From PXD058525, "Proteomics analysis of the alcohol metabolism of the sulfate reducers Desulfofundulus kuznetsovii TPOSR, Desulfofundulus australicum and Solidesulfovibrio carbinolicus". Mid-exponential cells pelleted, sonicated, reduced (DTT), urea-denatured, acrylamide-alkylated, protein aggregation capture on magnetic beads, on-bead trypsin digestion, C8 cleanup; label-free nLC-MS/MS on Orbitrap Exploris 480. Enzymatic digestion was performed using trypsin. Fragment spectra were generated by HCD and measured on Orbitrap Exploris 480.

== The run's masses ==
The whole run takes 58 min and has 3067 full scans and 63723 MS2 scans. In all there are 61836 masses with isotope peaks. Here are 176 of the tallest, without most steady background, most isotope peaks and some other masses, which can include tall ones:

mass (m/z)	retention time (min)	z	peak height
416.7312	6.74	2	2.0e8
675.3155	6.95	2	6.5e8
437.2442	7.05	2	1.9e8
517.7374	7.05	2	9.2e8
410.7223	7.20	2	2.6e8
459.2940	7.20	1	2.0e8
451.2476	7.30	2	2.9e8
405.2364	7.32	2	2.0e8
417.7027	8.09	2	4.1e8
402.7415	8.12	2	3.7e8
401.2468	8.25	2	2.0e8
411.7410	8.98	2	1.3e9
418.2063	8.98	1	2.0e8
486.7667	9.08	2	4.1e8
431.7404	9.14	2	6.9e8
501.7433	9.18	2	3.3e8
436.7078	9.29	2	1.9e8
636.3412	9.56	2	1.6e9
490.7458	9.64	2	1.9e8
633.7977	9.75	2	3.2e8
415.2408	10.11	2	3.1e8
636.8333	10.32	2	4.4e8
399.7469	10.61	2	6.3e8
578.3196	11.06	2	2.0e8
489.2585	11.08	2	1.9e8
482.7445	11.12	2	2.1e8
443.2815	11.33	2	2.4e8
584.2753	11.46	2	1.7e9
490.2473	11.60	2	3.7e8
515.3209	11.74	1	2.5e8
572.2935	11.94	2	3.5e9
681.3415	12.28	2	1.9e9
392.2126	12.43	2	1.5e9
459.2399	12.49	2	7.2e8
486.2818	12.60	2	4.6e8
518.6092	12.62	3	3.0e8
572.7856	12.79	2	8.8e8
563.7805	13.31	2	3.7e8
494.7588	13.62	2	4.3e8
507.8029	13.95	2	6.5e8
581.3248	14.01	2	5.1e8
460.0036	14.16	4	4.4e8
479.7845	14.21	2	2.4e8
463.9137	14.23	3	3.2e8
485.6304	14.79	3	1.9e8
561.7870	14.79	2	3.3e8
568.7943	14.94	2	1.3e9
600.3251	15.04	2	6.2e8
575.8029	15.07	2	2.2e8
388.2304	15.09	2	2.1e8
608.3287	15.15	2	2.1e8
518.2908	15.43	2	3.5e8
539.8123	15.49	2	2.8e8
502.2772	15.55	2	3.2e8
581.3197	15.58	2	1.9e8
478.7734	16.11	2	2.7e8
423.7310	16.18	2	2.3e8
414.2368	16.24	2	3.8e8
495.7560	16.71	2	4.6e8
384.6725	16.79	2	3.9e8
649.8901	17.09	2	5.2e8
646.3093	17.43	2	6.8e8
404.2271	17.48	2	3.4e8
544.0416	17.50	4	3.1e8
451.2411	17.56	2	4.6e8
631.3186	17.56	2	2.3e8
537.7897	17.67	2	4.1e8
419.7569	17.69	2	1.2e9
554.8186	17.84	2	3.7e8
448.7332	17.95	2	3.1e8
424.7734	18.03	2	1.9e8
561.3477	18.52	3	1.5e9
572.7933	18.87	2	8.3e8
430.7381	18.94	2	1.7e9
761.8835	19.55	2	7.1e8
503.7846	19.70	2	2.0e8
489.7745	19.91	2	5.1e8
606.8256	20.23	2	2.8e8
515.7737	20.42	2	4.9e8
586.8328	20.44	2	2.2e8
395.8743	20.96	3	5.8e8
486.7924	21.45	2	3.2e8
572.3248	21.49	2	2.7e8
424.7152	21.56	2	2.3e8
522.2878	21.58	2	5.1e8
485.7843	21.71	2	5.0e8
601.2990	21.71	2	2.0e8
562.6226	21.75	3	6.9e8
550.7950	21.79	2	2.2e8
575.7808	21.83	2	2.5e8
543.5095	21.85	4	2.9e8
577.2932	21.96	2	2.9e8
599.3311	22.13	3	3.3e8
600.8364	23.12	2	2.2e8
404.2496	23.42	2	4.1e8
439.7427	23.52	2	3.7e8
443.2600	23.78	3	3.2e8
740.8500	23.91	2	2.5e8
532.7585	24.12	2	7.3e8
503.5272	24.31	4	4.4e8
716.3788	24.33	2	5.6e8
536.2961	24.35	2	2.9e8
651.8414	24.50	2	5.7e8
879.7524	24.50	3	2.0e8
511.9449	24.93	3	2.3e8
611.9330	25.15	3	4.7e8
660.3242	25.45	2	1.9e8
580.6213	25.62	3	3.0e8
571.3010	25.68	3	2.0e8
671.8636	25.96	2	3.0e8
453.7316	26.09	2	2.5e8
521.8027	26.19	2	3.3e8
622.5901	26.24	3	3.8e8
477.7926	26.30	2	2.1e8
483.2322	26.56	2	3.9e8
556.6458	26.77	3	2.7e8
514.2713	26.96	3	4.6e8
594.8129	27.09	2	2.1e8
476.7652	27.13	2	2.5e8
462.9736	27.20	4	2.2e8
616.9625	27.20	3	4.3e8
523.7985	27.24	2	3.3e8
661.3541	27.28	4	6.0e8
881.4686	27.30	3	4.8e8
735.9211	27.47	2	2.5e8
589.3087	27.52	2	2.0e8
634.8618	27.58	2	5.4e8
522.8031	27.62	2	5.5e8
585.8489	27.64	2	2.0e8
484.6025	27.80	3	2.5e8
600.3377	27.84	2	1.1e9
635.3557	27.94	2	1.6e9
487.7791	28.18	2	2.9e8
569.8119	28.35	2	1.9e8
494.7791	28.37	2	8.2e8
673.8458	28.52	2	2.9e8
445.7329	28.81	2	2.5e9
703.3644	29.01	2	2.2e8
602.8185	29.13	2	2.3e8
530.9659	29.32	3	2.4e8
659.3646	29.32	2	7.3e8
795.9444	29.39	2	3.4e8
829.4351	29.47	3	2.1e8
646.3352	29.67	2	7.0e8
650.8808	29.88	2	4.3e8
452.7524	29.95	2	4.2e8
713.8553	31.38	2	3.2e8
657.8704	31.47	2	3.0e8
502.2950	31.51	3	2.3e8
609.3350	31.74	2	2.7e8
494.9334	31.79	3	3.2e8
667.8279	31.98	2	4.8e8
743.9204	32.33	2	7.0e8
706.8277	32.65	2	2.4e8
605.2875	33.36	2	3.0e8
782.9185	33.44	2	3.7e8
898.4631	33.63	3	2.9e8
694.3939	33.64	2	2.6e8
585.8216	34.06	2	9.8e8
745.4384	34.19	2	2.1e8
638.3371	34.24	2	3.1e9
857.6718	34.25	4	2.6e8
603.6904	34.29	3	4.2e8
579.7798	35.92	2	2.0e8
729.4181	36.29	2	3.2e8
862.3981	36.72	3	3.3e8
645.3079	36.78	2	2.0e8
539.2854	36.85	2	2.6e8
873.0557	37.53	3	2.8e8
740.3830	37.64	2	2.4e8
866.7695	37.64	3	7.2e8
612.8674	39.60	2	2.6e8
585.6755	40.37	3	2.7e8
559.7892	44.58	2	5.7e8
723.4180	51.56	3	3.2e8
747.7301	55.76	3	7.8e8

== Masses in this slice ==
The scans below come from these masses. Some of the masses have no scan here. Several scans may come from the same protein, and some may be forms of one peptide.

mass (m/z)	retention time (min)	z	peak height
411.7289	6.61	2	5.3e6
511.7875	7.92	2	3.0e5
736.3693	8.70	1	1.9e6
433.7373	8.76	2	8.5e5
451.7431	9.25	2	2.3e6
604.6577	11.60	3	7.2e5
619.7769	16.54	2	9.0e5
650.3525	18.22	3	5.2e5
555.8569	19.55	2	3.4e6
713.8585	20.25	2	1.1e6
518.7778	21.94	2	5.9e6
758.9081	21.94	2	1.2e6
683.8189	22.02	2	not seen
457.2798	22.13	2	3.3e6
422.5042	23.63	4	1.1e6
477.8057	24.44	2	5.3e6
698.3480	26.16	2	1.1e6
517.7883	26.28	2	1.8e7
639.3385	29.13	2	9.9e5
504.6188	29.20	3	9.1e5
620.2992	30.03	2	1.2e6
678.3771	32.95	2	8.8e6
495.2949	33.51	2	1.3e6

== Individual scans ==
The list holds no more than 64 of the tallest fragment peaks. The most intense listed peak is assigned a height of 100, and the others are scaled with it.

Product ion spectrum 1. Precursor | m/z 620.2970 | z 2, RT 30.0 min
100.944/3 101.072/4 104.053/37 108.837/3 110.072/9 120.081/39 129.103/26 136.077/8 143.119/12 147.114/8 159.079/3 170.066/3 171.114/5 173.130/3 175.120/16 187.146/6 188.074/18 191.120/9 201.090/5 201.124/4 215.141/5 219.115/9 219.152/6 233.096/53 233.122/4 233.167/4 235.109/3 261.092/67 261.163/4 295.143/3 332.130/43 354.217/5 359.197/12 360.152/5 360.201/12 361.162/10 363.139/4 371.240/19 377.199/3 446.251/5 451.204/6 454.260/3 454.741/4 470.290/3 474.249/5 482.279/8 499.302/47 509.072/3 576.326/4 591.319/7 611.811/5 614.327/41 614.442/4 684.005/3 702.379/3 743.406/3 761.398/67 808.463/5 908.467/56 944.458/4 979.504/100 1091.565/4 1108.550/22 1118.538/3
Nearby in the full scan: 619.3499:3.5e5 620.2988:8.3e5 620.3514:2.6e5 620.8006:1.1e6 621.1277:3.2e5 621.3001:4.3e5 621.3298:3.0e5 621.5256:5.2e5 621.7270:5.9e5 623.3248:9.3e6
Call: MEAFFDQPVR (prob. 99%)
Protein: HD family phosphohydrolase (C3Y92_05235, A0A4P6HI12, Solidesulfovibrio carbinolicus)
Ions assigned: 979.504 [y8+] | 761.398 [y6+] | 261.092 [b2+] | 908.467 [y7+] | 233.096 [a2+] | 499.302 [y4+] | 332.130 [b3+] | 614.327 [y5+] | 120.081 [F immonium] | 104.053 [M immonium] | 1108.550 [y9+] | 371.240 [y3+] | 175.120 [y1+] | 191.120 [internal-AF-CO] | 219.115 [internal-AF] | 482.279 [y4-NH3+] | 201.090 [internal-EA] | 354.217 [y3-NH3+] | 101.072 [Q immonium] | 454.741 [y7++] | 295.143 [internal-FF]

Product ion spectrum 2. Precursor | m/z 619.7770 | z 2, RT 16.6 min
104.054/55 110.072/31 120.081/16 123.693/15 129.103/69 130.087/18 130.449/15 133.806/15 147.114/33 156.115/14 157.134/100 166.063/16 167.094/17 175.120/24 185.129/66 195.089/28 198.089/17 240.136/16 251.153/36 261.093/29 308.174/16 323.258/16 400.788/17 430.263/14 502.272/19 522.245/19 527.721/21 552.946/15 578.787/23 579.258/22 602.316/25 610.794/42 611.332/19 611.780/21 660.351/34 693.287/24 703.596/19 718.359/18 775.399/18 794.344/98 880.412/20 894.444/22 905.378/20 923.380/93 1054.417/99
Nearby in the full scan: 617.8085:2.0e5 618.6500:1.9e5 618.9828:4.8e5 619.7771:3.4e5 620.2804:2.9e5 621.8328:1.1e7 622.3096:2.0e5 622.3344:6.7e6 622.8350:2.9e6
Call: ALMETNGDMEK (prob. 99%)
Protein: Elongation factor Ts (tsf, A0A1M6B2X9, Desulfofundulus thermosubterraneus)
Ions assigned: 157.134 [a2+] | 1054.417 [y9+] | 794.344 [y7+] | 923.380 [y8+] | 129.103 [y1-H2O+] | 185.129 [b2+] | 104.054 [M immonium] | 147.114 [y1+] | 261.093 [internal-ME] | 693.287 [y6+] | 579.258 [y5+] | 527.721 [y9++] | 905.378 [y8-H2O+] | 130.087 [y1-NH3+]

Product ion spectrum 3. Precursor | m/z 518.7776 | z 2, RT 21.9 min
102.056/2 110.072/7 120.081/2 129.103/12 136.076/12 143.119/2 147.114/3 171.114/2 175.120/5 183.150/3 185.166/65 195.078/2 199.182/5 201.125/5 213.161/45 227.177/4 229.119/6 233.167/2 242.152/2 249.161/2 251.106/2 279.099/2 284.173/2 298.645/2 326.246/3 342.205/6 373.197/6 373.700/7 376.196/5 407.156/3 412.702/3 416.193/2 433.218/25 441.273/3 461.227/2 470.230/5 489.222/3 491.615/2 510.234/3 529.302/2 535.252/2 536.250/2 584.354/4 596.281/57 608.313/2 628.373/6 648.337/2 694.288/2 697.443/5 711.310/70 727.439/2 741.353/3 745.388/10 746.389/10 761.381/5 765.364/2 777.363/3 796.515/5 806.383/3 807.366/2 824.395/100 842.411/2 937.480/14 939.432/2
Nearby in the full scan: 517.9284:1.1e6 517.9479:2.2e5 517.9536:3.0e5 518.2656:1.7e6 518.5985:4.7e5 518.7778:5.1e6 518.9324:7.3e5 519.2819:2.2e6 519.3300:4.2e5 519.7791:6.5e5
Call: VLLDYGSGGR (prob. 99%)
Protein: Hydrogenase expression/formation protein HypE (hypE, A0A4P6HN90, Solidesulfovibrio carbinolicus)
Ions assigned: 824.395 [y8+] | 711.310 [y7+] | 185.166 [a2+] | 596.281 [y6+] | 213.161 [b2+] | 433.218 [y5+] | 937.480 [y9+] | 136.076 [Y immonium] | 342.205 [internal-LLD] | 229.119 [internal-LD] | 199.182 [internal-LL-CO] | 175.120 [y1+] | 376.196 [y4+] | 201.125 [internal-LD-CO] | 227.177 [internal-LL] | 441.273 [b4+] | 806.383 [y8-H2O+] | 326.246 [b3+] | 412.702 [y8++] | 694.288 [y7-NH3+] | 251.106 [internal-DY-CO] | 279.099 [internal-DY] | 298.645 [y6++] | 807.366 [y8-NH3+] | 416.193 [y5-NH3+]

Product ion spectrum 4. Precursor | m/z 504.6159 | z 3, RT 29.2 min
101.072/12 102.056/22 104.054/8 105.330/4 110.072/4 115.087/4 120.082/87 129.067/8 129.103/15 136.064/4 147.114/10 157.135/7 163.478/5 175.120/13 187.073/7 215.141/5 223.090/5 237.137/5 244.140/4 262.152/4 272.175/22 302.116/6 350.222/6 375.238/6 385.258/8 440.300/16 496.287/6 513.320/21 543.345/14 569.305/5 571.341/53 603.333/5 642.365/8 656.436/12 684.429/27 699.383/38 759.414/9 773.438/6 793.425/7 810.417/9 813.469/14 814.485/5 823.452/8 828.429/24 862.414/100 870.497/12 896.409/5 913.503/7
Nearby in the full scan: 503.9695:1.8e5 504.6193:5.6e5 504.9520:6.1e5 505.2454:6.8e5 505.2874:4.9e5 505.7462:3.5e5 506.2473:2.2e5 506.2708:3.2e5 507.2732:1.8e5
Call: RLLGMLEGEQLPR (prob. 90%)
Protein: Hydrogenase expression/formation protein HypE (hypE, A0A4P6HN90, Solidesulfovibrio carbinolicus)
Ions assigned: 571.341 [b5+] | 699.383 [y6+] | 684.429 [b6+] | 828.429 [y7+] | 272.175 [y2+] | 102.056 [E immonium] | 513.320 [y4+] | 440.300 [b4+] | 543.345 [a5+] | 813.469 [b7+] | 175.120 [y1+] | 656.436 [a6+] | 101.072 [Q immonium] | 870.497 [b8+] | 810.417 [y7-H2O+] | 385.258 [y3+] | 642.365 [y5+] | 104.054 [M immonium] | 187.073 [internal-EG] | 496.287 [y4-NH3+]

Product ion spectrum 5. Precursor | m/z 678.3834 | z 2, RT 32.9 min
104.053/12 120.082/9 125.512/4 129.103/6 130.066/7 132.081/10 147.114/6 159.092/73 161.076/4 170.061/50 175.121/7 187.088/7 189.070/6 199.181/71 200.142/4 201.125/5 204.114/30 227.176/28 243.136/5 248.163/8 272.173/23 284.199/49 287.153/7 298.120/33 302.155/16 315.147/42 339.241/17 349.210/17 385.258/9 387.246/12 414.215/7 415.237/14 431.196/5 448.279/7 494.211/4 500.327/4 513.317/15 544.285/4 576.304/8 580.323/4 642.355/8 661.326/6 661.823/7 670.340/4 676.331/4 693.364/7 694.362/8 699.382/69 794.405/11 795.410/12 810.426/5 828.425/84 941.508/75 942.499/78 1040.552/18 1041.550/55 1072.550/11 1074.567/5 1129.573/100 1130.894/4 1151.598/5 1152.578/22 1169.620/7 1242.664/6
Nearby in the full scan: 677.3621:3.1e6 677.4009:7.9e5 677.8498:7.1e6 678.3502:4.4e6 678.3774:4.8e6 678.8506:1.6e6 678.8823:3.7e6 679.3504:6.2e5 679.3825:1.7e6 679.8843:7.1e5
Relative to scan 4, this peptide measures about 156.07 Da lighter. Recurring here: that scan's y1+, y2+, y3+, y4+, y5+, y6+ and y7+.
Call: LLGMLEGEQLPR (prob. 90%)
Protein: Hydrogenase expression/formation protein HypE (hypE, A0A4P6HN90, Solidesulfovibrio carbinolicus)
Ions assigned: 1129.573 [y10+] | 828.425 [y7+] | 941.508 [y8+] | 199.181 [a2+] | 699.382 [y6+] | 284.199 [b3+] | 227.176 [b2+] | 272.173 [y2+] | 302.155 [internal-LGM] | 513.317 [y4+] | 415.237 [b4+] | 387.246 [a4+] | 104.053 [M immonium] | 1072.550 [y9+] | 385.258 [y3+] | 642.355 [y5+] | 175.121 [y1+] | 189.070 [internal-GM] | 1242.664 [y11+] | 243.136 [internal-LE] | 431.196 [internal-GMLE] | 161.076 [internal-GM-CO]
Likely also present: WQVFTNMVTTK, charge 2, m/z 677.85; its peaks: 147.114 [y1+] | 248.163 [y2+] | 315.147 [b2+] | 349.210 [y3+] | 414.215 [b3+] | 448.279 [y4+] | 693.364 [y6+] | 1040.552 [y9+]

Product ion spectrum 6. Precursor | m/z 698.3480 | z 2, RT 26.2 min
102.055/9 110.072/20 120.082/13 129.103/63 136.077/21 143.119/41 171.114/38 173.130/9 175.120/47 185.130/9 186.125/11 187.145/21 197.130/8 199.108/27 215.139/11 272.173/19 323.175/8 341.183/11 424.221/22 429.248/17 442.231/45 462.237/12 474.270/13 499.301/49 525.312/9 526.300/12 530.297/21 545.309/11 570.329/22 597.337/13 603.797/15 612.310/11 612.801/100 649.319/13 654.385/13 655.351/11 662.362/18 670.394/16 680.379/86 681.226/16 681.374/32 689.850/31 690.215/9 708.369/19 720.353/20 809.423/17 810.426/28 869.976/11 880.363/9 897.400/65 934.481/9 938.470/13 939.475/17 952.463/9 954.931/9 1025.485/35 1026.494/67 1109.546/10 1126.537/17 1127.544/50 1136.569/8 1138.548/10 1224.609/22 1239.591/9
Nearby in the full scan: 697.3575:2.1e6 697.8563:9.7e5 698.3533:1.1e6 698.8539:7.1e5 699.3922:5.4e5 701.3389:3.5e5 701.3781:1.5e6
Call: no peptide assigned

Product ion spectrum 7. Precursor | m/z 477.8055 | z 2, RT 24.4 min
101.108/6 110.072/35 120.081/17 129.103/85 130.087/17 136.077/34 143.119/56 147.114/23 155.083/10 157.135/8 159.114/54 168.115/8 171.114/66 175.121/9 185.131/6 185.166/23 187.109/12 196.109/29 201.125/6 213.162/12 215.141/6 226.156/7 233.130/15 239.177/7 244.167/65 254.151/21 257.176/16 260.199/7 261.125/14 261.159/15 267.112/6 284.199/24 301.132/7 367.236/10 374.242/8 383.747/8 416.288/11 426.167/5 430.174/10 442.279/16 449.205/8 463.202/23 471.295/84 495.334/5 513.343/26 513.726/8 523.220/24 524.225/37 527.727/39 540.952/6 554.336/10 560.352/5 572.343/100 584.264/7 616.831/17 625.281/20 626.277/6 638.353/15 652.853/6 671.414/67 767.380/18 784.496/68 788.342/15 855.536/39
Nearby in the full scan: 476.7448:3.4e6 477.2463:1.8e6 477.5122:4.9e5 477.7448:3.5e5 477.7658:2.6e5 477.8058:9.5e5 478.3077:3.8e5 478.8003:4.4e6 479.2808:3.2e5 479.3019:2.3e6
Call: VALVTPLGGK (prob. 99%)
Protein: Hydrogenase expression/formation protein HypE (hypE, A0A4P6HN90, Solidesulfovibrio carbinolicus)
Ions assigned: 572.343 [y6+] | 129.103 [y1-H2O+] | 471.295 [y5+] | 784.496 [y8+] | 671.414 [y7+] | 171.114 [b2+] | 143.119 [a2+] | 855.536 [y9+] | 284.199 [b3+] | 147.114 [y1+] | 185.166 [internal-LV-CO] | 130.087 [y1-NH3+] | 261.159 [y3+] | 187.109 [y2-NH3+] | 213.162 [internal-LV] | 554.336 [y6-H2O+] | 157.135 [internal-AL-CO] | 374.242 [y4+] | 383.747 [y8-H2O++] | 201.125 [internal-VT] | 185.131 [internal-AL] | 101.108 [K immonium]

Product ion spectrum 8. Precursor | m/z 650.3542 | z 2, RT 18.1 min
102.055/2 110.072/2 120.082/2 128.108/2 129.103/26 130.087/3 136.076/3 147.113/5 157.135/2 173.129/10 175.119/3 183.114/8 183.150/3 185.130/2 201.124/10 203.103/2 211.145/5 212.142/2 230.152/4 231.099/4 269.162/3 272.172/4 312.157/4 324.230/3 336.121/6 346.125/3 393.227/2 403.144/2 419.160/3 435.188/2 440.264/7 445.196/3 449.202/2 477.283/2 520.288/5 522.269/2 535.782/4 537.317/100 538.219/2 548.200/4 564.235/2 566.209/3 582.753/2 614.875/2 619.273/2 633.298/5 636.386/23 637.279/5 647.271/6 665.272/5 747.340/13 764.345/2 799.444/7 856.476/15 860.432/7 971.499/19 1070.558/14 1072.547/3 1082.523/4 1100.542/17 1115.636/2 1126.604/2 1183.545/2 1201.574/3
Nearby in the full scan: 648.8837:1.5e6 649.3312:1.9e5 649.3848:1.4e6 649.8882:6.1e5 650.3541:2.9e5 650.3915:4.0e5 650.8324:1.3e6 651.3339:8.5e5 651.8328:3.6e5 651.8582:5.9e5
Call: TKPLLPDEMQK (prob. 65%)
Protein: HD family phosphohydrolase (C3Y92_05235, A0A4P6HI12, Solidesulfovibrio carbinolicus), if the peptide is right
Ions assigned: 129.103 [y1-H2O+] | 1070.558 [y9+] | 747.340 [y6+] | 860.432 [y7+] | 147.113 [y1+] | 230.152 [b2+] | 535.782 [y9++] | 130.087 [y1-NH3+] | 212.142 [b2-H2O+] | 102.055 [E immonium]
Likely also present: VTEDGYVPPAPR, charge 2, m/z 650.84; its peaks: 175.119 [y1+] | 201.124 [b2+] | 272.172 [y2+] | 440.264 [y4+] | 445.196 [b4+] | 537.317 [y5+] | 636.386 [y6+] | 856.476 [y8+] | 971.499 [y9+] | 1100.542 [y10+]

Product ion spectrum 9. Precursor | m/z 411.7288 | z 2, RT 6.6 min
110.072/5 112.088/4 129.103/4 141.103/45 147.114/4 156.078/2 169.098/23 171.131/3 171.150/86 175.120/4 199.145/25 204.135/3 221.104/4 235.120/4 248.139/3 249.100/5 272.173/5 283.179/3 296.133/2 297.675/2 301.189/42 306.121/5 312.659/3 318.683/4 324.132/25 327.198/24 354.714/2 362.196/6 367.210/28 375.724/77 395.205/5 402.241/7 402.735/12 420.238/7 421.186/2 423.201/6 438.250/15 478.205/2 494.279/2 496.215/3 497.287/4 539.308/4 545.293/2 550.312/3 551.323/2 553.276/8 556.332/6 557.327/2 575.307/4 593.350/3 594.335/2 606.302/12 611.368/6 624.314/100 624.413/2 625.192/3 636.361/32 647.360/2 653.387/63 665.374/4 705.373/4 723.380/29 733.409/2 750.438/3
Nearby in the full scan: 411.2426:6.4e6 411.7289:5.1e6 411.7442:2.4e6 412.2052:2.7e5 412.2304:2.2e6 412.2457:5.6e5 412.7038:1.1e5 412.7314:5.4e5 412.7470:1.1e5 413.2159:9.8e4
Call: VVADHPGK (prob. 99%)
Protein: Hydrogenase expression/formation protein HypE (hypE, A0A4P6HN90, Solidesulfovibrio carbinolicus)
Ions assigned: 624.314 [y6+] | 171.150 [a2+] | 301.189 [y3+] | 723.380 [y7+] | 324.132 [internal-ADH] | 199.145 [b2+] | 438.250 [y4+] | 606.302 [y6-H2O+] | 553.276 [y5+] | 420.238 [y4-H2O+] | 423.201 [internal-VADH] | 362.196 [y7++] | 110.072 [H immonium] | 705.373 [y7-H2O+] | 129.103 [y1-H2O+] | 235.120 [internal-HP] | 147.114 [y1+] | 283.179 [y3-H2O+] | 312.659 [y6++] | 204.135 [y2+] | 421.186 [internal-ADHP]

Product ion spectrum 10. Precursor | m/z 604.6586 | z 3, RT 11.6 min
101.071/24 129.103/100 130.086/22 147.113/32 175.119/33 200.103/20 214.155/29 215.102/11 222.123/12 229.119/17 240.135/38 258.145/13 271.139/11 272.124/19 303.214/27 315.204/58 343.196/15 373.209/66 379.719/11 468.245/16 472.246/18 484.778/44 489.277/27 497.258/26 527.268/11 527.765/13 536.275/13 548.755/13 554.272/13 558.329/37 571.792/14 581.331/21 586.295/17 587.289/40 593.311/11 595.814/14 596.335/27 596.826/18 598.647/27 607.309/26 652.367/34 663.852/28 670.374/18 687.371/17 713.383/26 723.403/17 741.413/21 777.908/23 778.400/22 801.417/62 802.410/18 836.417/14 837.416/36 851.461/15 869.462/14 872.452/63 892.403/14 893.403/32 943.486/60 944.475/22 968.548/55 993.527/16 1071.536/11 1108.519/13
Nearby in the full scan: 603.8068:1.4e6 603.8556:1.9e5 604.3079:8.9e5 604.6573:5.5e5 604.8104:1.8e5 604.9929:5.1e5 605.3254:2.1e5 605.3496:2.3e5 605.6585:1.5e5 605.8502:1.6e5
Call: EKEVLAAQAANEGKPEK (prob. 99%)
Protein: Elongation factor Ts (tsf, A0A1M6B2X9, Desulfofundulus thermosubterraneus)
Ions assigned: 129.103 [y1-H2O+] | 373.209 [y3+] | 872.452 [y8+] | 801.417 [y7+] | 943.486 [y9+] | 240.135 [b2-H2O+] | 558.329 [y5+] | 652.367 [b6-H2O+] | 147.113 [y1+] | 663.852 [y13++] | 598.647 [prec-H2O+++] | 713.383 [y14++] | 607.309 [y12++] | 101.071 [Q immonium] | 777.908 [y15++] | 130.086 [y1-NH3+] | 741.413 [b7+] | 581.331 [b5-H2O+] | 200.103 [internal-AQ] | 472.246 [y9++] | 670.374 [b6+] | 723.403 [b7-H2O+] | 229.119 [internal-EV] | 687.371 [y6+] | 993.527 [b10-H2O+] | 468.245 [b4-H2O+] | 851.461 [b8-H2O+] | 571.792 [y11++] | 869.462 [b8+] | 527.765 [y10-NH3++] | 536.275 [y10++] | 258.145 [b2+] | 1071.536 [y10+] | 527.268 [y10-H2O++] | 271.139 [internal-AAQ]
Likely also present: VDGVYDKDPAK, charge 2, m/z 603.81; its peaks: 215.102 [b2+] | 272.124 [b3+] | 315.204 [y3+] | 836.417 [y7+] | 892.403 [b8+]

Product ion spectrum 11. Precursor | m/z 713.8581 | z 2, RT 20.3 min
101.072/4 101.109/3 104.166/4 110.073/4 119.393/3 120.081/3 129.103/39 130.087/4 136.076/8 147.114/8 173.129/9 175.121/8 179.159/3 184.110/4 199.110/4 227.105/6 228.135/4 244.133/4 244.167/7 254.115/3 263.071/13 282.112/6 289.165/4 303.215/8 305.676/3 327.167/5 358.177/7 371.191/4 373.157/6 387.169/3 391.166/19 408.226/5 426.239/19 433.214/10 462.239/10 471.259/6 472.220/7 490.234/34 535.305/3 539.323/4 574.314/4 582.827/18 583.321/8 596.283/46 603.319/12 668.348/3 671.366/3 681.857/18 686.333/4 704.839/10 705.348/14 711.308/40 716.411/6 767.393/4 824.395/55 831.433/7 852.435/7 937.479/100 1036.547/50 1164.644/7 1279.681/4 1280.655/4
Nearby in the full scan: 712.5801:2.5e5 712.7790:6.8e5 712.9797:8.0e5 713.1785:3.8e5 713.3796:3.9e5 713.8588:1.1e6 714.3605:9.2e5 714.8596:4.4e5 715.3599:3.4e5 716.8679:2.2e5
Compared with scan 3, the neutral mass is about 390.16 Da heavier. Recurring here: that scan's y1+, y5+, y6+, y7+, y8+ and y9+. Shifted by that mass: scan 3's b2+ to 603.319 (b5+ here), b3+ to 716.411 (b6+ here), b4+ to 831.433 (b7+ here).
Call: M(ox)DKVLLDYGSGGR (prob. 99%)
Protein: Hydrogenase expression/formation protein HypE (hypE, A0A4P6HN90, Solidesulfovibrio carbinolicus)
Ions assigned: 937.479 [y9+] | 824.395 [y8+] | 1036.547 [y10+] | 596.283 [y6+] | 711.308 [y7+] | 490.234 [b4+] | 426.239 [b4-CH4SO+] | 391.166 [b3+] | 681.857 [prec-CH4SO++] | 582.827 [y11++] | 705.348 [prec-NH3++] | 263.071 [b2+] | 603.319 [b5+] | 433.214 [y5+] | 462.239 [a4+] | 175.121 [y1+] | 136.076 [Y immonium] | 472.220 [b4-H2O+] | 1164.644 [y11+] | 831.433 [b7+] | 373.157 [b3-H2O+] | 716.411 [b6+] | 327.167 [b3-CH4SO+] | 539.323 [b5-CH4SO+] | 289.165 [y3+] | 1279.681 [y12+] | 574.314 [y11-NH3++] | 244.133 [internal-DK] | 101.109 [K immonium]

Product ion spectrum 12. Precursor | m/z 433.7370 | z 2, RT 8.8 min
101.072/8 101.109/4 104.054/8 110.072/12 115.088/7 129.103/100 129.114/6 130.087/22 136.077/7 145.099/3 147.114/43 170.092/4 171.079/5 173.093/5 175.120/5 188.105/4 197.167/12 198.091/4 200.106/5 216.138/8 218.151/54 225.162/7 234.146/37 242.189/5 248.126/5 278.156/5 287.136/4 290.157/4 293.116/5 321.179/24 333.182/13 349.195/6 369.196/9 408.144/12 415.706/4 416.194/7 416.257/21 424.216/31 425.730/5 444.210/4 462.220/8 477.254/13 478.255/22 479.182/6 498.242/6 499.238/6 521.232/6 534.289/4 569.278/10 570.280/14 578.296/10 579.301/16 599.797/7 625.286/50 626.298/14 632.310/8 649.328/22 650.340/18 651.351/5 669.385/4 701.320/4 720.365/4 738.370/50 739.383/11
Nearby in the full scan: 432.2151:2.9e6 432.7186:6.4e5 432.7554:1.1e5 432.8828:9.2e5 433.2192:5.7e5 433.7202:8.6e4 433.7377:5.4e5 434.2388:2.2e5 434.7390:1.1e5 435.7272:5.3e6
Call: KLYEDAK (prob. 99%)
Protein: HD family phosphohydrolase (C3Y92_05235, A0A4P6HI12, Solidesulfovibrio carbinolicus)
Ions assigned: 129.103 [y1-H2O+] | 218.151 [y2+] | 625.286 [y5+] | 738.370 [y6+] | 147.114 [y1+] | 649.328 [b5+] | 130.087 [y1-NH3+] | 333.182 [y3+] | 408.144 [internal-YED] | 462.220 [y4+] | 225.162 [b2-NH3+] | 136.077 [Y immonium] | 479.182 [internal-YEDA] | 242.189 [b2+] | 534.289 [b4+] | 720.365 [b6+] | 101.109 [a1+] | 444.210 [y4-H2O+]

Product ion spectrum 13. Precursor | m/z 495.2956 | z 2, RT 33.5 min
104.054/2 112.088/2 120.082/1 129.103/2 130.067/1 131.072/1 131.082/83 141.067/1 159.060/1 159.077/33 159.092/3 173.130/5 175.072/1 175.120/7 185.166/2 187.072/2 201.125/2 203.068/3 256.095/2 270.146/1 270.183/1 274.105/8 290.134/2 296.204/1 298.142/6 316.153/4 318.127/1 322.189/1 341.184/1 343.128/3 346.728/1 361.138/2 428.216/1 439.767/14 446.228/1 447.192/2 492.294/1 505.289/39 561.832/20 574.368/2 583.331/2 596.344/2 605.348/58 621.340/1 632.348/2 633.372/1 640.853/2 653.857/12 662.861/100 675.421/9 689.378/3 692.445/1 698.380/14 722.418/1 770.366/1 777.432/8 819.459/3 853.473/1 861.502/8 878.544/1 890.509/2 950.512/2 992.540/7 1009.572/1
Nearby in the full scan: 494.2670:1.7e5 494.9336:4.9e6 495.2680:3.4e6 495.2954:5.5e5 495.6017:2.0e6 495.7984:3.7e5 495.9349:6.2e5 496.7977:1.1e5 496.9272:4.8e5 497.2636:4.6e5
Call: VLGVEGIFR (prob. 90%)
Protein: histidine kinase (C3Y92_15990, A0A4P6HT87, Solidesulfovibrio carbinolicus)
Ions assigned: 777.432 [y7+] | 175.120 [y1+] | 185.166 [a2+] | 112.088 [R-NH3 immonium] | 890.509 [y8+] | 270.183 [b3+] | 621.340 [y5+] | 322.189 [y2+] | 120.082 [F immonium] | 492.294 [y4+]

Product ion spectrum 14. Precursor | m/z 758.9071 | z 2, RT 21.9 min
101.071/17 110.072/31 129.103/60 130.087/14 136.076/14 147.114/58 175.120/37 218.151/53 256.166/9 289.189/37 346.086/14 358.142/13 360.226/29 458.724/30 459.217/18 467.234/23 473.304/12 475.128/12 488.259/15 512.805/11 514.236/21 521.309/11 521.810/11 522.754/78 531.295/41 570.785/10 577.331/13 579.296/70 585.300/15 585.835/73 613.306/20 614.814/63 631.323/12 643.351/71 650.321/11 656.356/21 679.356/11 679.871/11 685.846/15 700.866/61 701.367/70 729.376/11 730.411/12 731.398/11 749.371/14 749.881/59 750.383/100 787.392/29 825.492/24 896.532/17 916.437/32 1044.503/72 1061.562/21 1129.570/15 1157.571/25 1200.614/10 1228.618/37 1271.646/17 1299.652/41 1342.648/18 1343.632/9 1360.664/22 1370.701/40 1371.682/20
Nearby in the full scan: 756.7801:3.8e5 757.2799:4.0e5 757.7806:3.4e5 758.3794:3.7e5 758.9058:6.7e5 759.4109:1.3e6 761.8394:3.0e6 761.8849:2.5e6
Call: RPYAPAMEQLAAAK (prob. 99%)
Protein: HD family phosphohydrolase (C3Y92_05235, A0A4P6HI12, Solidesulfovibrio carbinolicus)
Ions assigned: 750.383 [prec-NH3++] | 522.754 [b9++] | 1044.503 [b9+] | 579.296 [b10++] | 614.814 [b11++] | 129.103 [y1-H2O+] | 147.114 [y1+] | 218.151 [y2+] | 1299.652 [b12+] | 1370.701 [b13+] | 1228.618 [b11+] | 289.189 [y3+] | 916.437 [b8+] | 458.724 [b8++] | 787.392 [b7+] | 360.226 [y4+] | 1157.571 [b10+] | 656.356 [b6+] | 514.236 [b9-NH3++] | 101.071 [Q immonium] | 685.846 [b13++] | 488.259 [b4+] | 136.076 [Y immonium] | 130.087 [y1-NH3+] | 473.304 [y5+] | 730.411 [y7+] | 650.321 [b12++] | 570.785 [b10-NH3++] | 256.166 [internal-LAA]

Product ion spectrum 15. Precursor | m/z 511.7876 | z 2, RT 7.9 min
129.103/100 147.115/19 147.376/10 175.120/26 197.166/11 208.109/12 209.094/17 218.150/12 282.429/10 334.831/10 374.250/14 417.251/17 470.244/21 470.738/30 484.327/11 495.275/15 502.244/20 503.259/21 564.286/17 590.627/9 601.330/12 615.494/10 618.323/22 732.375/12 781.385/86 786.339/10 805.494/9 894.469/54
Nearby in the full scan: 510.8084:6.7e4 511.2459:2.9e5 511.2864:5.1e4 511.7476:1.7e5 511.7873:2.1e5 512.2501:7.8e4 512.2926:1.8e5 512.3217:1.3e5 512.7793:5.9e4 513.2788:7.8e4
Against scan 12, the neutral mass is about 156.10 Da heavier. Moved by the same mass: that scan's y2+ to 374.250 (y3+ here), y4+ to 618.323 (y5+ here), y5+ to 781.385 (y6+ here), y6+ to 894.469 (y7+ here).
Call: KLYEDAKR (prob. 95%)
Protein: HD family phosphohydrolase (C3Y92_05235, A0A4P6HI12, Solidesulfovibrio carbinolicus)
Ions assigned: 781.385 [y6+] | 894.469 [y7+] | 175.120 [y1+] | 618.323 [y5+] | 374.250 [y3+]

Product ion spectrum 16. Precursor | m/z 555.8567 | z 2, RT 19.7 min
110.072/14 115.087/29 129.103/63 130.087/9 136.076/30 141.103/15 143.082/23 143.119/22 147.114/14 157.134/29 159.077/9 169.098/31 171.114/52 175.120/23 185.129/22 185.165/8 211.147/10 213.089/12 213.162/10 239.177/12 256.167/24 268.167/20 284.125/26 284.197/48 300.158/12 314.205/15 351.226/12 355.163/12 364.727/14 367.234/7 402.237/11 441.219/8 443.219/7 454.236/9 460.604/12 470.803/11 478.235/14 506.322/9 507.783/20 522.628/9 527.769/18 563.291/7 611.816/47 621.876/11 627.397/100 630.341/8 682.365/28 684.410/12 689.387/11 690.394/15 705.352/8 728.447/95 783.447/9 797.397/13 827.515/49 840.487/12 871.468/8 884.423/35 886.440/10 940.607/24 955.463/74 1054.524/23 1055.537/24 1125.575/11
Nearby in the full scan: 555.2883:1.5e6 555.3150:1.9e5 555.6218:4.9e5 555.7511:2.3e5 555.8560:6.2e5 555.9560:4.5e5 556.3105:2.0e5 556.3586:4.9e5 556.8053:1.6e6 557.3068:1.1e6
Relative to scan 7, the neutral mass is about 156.10 Da heavier. Shared peaks include scan 7's b2+ and b3+. Shifted by that mass: scan 7's y5+ to 627.397 (y6+ here), y6+ to 728.447 (y7+ here), y7+ to 827.515 (y8+ here), y8+ to 940.607 (y9+ here).
Call: VALVTPLGGKR (prob. 99%)
Protein: Hydrogenase expression/formation protein HypE (hypE, A0A4P6HN90, Solidesulfovibrio carbinolicus)
Ions assigned: 627.397 [y6+] | 728.447 [y7+] | 171.114 [b2+] | 827.515 [y8+] | 284.197 [b3+] | 940.607 [y9+] | 175.120 [y1+] | 143.119 [a2+] | 268.167 [internal-PLG] | 314.205 [y6++] | 364.727 [y7++] | 470.803 [y9++] | 506.322 [y10++]
Likely also present: AALADPAVASDGHELAR, charge 3, m/z 555.29; its peaks: 143.082 [b2+] | 256.167 [b3+] | 682.365 [y6+] | 797.397 [y7+] | 884.423 [y8+] | 955.463 [y9+] | 1125.575 [y11+]

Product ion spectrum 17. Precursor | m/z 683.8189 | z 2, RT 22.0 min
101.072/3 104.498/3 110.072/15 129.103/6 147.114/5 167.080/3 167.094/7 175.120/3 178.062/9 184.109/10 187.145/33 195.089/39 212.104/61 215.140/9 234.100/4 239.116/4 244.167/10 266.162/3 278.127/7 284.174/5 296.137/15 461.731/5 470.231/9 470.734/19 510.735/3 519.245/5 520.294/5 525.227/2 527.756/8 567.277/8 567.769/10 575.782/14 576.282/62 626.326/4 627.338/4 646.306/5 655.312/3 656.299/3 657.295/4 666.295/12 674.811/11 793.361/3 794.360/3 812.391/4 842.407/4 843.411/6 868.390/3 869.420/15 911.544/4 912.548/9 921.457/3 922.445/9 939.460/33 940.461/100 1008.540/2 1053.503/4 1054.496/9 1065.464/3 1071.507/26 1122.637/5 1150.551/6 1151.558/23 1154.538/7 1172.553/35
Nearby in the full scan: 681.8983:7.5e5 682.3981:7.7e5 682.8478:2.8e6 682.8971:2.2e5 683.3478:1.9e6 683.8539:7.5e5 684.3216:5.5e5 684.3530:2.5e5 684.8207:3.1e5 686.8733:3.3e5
Call: GHTMAGYEMLTR (prob. 99%)
Protein: HD family phosphohydrolase (C3Y92_05235, A0A4P6HI12, Solidesulfovibrio carbinolicus)
Ions assigned: 940.461 [y8+] | 195.089 [b2+] | 1172.553 [y10+] | 187.145 [internal-LT-CO] | 1071.507 [y9+] | 470.734 [y8++] | 869.420 [y7+] | 110.072 [H immonium] | 296.137 [b3+] | 674.811 [prec-H2O++] | 922.445 [y8-H2O+] | 215.140 [internal-LT] | 1154.538 [y10-H2O+] | 278.127 [b3-H2O+] | 167.094 [a2+] | 646.306 [y11-H2O++] | 461.731 [y8-H2O++] | 520.294 [y4+] | 239.116 [internal-HT] | 175.120 [y1+] | 655.312 [y11++]

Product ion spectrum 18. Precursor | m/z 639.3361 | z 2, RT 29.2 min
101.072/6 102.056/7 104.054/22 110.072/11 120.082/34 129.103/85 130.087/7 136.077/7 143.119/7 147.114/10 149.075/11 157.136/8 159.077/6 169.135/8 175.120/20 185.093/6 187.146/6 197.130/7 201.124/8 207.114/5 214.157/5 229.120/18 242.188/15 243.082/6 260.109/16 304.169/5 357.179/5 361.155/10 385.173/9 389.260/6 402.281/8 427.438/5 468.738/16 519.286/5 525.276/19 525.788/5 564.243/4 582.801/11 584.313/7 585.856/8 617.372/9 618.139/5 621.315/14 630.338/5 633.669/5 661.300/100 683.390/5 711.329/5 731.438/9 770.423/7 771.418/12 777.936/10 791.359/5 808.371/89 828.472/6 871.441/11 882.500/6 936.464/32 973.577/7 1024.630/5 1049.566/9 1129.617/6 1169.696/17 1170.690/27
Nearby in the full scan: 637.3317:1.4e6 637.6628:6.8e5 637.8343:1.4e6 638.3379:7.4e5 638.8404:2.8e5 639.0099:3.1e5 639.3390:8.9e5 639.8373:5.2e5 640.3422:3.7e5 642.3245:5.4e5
Call: IDIKFPEMER (prob. 99%)
Protein: HD family phosphohydrolase (C3Y92_05235, A0A4P6HI12, Solidesulfovibrio carbinolicus)
Ions assigned: 661.300 [y5+] | 808.371 [y6+] | 120.082 [F immonium] | 936.464 [y7+] | 104.054 [M immonium] | 175.120 [y1+] | 525.276 [y8++] | 229.120 [b2+] | 468.738 [y7++] | 242.188 [internal-IK] | 582.801 [y9++] | 617.372 [b5+] | 1049.566 [y8+] | 201.124 [a2+] | 102.056 [E immonium] | 389.260 [internal-IKF] | 630.338 [prec-H2O++] | 304.169 [y2+] | 791.359 [y6-NH3+] | 564.243 [y4+]

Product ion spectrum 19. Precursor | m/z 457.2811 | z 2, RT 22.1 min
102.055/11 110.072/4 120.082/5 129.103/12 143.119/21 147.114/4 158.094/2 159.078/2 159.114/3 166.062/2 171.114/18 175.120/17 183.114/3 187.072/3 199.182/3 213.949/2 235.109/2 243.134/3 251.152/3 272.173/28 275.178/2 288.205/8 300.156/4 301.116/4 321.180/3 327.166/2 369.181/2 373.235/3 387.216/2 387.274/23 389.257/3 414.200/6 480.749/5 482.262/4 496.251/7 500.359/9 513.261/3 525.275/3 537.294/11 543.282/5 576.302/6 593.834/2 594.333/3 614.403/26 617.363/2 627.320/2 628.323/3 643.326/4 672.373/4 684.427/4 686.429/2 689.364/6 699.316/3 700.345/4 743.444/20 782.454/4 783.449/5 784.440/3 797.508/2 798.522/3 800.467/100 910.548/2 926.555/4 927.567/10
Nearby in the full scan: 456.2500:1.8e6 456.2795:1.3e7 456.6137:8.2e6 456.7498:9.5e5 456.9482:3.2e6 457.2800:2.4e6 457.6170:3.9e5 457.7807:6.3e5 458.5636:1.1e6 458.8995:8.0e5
Call: IGENIVIR (prob. 99%)
Protein: Elongation factor Ts (tsf, A0A1M6B2X9, Desulfofundulus thermosubterraneus)
Ions assigned: 800.467 [y7+] | 614.403 [y5+] | 387.274 [y3+] | 143.119 [a2+] | 743.444 [y6+] | 171.114 [b2+] | 175.120 [y1+] | 102.055 [E immonium] | 500.359 [y4+] | 288.205 [y2+] | 414.200 [b4+] | 300.156 [b3+] | 782.454 [y7-H2O+] | 301.116 [internal-GEN] | 187.072 [internal-GE] | 159.078 [internal-GE-CO] | 158.094 [y1-NH3+]

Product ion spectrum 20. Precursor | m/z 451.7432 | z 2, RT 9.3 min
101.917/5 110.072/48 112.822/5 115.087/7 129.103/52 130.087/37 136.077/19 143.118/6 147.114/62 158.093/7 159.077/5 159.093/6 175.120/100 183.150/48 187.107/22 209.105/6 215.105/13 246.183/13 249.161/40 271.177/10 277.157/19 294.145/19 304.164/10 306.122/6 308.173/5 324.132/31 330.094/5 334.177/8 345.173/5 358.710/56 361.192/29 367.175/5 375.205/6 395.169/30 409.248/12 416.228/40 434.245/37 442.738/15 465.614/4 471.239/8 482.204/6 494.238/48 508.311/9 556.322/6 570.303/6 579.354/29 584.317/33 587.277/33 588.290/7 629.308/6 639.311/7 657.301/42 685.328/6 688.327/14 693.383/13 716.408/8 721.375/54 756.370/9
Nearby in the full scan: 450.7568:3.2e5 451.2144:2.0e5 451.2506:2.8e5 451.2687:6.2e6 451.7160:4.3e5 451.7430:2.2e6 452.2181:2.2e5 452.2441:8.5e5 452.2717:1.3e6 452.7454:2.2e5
Call: ADHAVYVK (prob. 99%)
Protein: HD family phosphohydrolase (C3Y92_05235, A0A4P6HI12, Solidesulfovibrio carbinolicus)
Ions assigned: 147.114 [y1+] | 358.710 [y6++] | 129.103 [y1-H2O+] | 110.072 [H immonium] | 494.238 [b5+] | 657.301 [b6+] | 416.228 [y7++] | 130.087 [y1-NH3+] | 324.132 [b3+] | 395.169 [b4+] | 579.354 [y5+] | 136.077 [Y immonium] | 442.738 [prec-H2O++] | 246.183 [y2+] | 409.248 [y3+] | 756.370 [b7+] | 508.311 [y4+] | 334.177 [internal-AVY] | 471.239 [internal-HAVY] | 716.408 [y6+] | 209.105 [internal-HA] | 306.122 [b3-H2O+] | 629.308 [a6+] | 159.077 [a2+] | 367.175 [a4+] | 308.173 [internal-HAV]

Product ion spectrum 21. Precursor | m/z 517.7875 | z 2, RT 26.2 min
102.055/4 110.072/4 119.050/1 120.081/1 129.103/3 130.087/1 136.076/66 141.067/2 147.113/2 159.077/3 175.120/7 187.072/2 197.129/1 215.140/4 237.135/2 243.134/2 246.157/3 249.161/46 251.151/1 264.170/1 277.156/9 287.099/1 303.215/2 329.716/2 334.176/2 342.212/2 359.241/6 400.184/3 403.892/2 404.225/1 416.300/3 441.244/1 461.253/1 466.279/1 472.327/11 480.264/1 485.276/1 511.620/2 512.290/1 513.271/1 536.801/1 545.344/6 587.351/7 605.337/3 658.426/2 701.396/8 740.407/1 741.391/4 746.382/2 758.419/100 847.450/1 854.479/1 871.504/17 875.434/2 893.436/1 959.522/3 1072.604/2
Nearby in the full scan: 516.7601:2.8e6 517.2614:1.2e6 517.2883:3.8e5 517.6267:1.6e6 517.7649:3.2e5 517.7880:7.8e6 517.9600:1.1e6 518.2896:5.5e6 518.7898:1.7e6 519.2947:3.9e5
Call: YLGNDILAR (prob. 99%)
Protein: Hydrogenase expression/formation protein HypE (hypE, A0A4P6HN90, Solidesulfovibrio carbinolicus)
Ions assigned: 758.419 [y7+] | 136.076 [Y immonium] | 249.161 [a2+] | 871.504 [y8+] | 472.327 [y4+] | 277.156 [b2+] | 701.396 [y6+] | 175.120 [y1+] | 587.351 [y5+] | 359.241 [y3+] | 741.391 [y7-NH3+] | 246.157 [y2+] | 400.184 [internal-LGND] | 334.176 [b3+] | 342.212 [y3-NH3+] | 287.099 [internal-GND] | 854.479 [y8-NH3+] | 740.407 [y7-H2O+]

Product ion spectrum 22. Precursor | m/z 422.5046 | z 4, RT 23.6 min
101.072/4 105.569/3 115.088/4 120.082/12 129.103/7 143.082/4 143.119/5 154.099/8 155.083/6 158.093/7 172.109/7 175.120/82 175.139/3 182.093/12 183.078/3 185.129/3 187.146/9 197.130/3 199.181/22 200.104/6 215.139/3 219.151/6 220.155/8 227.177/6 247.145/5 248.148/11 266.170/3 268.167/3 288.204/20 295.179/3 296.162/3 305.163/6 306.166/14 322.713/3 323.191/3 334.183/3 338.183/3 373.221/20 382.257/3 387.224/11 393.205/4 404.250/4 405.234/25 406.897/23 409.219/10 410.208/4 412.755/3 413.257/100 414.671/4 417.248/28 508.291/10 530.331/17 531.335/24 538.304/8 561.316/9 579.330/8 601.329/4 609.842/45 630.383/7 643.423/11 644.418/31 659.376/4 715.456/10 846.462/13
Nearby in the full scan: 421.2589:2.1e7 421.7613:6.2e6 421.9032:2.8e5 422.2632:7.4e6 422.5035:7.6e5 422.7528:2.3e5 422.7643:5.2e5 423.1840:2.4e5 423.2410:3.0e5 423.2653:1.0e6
Call: LLAAVPGVHALRDPTR picked at isotope +1 (prob. 90%)
Protein: Hydrogenase expression/formation protein HypE (hypE, A0A4P6HN90, Solidesulfovibrio carbinolicus)
Ions assigned: 175.120 [y1+] | 609.842 [y11++] | 406.897 [y11+++] | 199.181 [a2+] | 373.221 [y3+] | 561.316 [y10++] | 158.093 [y1-NH3+] | 227.177 [b2+] | 601.329 [y11-NH3++] | 659.376 [y12++] | 268.167 [internal-AVP]

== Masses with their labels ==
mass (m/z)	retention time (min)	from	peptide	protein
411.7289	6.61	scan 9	VVADHPGK	hypE
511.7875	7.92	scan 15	KLYEDAKR	HD family phosphohydrolase (A0A4P6HI12)
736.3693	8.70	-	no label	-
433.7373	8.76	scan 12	KLYEDAK	HD family phosphohydrolase (A0A4P6HI12)
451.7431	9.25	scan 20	ADHAVYVK	HD family phosphohydrolase (A0A4P6HI12)
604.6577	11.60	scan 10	EKEVLAAQAANEGKPEK	tsf
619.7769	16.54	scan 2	ALMETNGDMEK	tsf
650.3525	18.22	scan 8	TKPLLPDEMQK (uncertain)	HD family phosphohydrolase (A0A4P6HI12), if the peptide is right
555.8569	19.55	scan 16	VALVTPLGGKR	hypE
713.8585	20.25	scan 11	M(ox)DKVLLDYGSGGR	hypE
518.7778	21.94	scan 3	VLLDYGSGGR	hypE
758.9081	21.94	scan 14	RPYAPAMEQLAAAK	HD family phosphohydrolase (A0A4P6HI12)
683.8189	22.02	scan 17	GHTMAGYEMLTR	HD family phosphohydrolase (A0A4P6HI12)
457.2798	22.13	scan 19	IGENIVIR	tsf
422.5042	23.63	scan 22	LLAAVPGVHALRDPTR picked at isotope +1	hypE
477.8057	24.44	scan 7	VALVTPLGGK	hypE
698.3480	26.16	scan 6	no label	-
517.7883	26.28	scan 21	YLGNDILAR	hypE
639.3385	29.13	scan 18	IDIKFPEMER	HD family phosphohydrolase (A0A4P6HI12)
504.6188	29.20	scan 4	RLLGMLEGEQLPR	hypE
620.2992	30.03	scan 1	MEAFFDQPVR	HD family phosphohydrolase (A0A4P6HI12)
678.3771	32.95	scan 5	LLGMLEGEQLPR	hypE
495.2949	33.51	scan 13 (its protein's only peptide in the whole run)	VLGVEGIFR	histidine kinase (A0A4P6HT87) (rests on one peptide)

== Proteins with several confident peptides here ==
- Scans 1, 12, 14, 15, 17, 18 and 20: 7 peptides of HD family phosphohydrolase (C3Y92_05235, A0A4P6HI12, Solidesulfovibrio carbinolicus). These scans cover residues 79-86, 118-127, 235-256 and 299-320 of its 337 residues. Scan 8 may belong here too.
- Scans 2, 10 and 19: 3 peptides of Elongation factor Ts (tsf, A0A1M6B2X9, Desulfofundulus thermosubterraneus). These scans cover residues 26-36, 123-139 and 182-189 of its 217 residues.
- Scans 3, 4, 5, 7, 9, 11, 16, 21 and 22: 9 peptides of Hydrogenase expression/formation protein HypE (hypE, A0A4P6HN90, Solidesulfovibrio carbinolicus). These scans cover residues 1-13, 26-34, 204-219 and 301-331 of its 333 residues.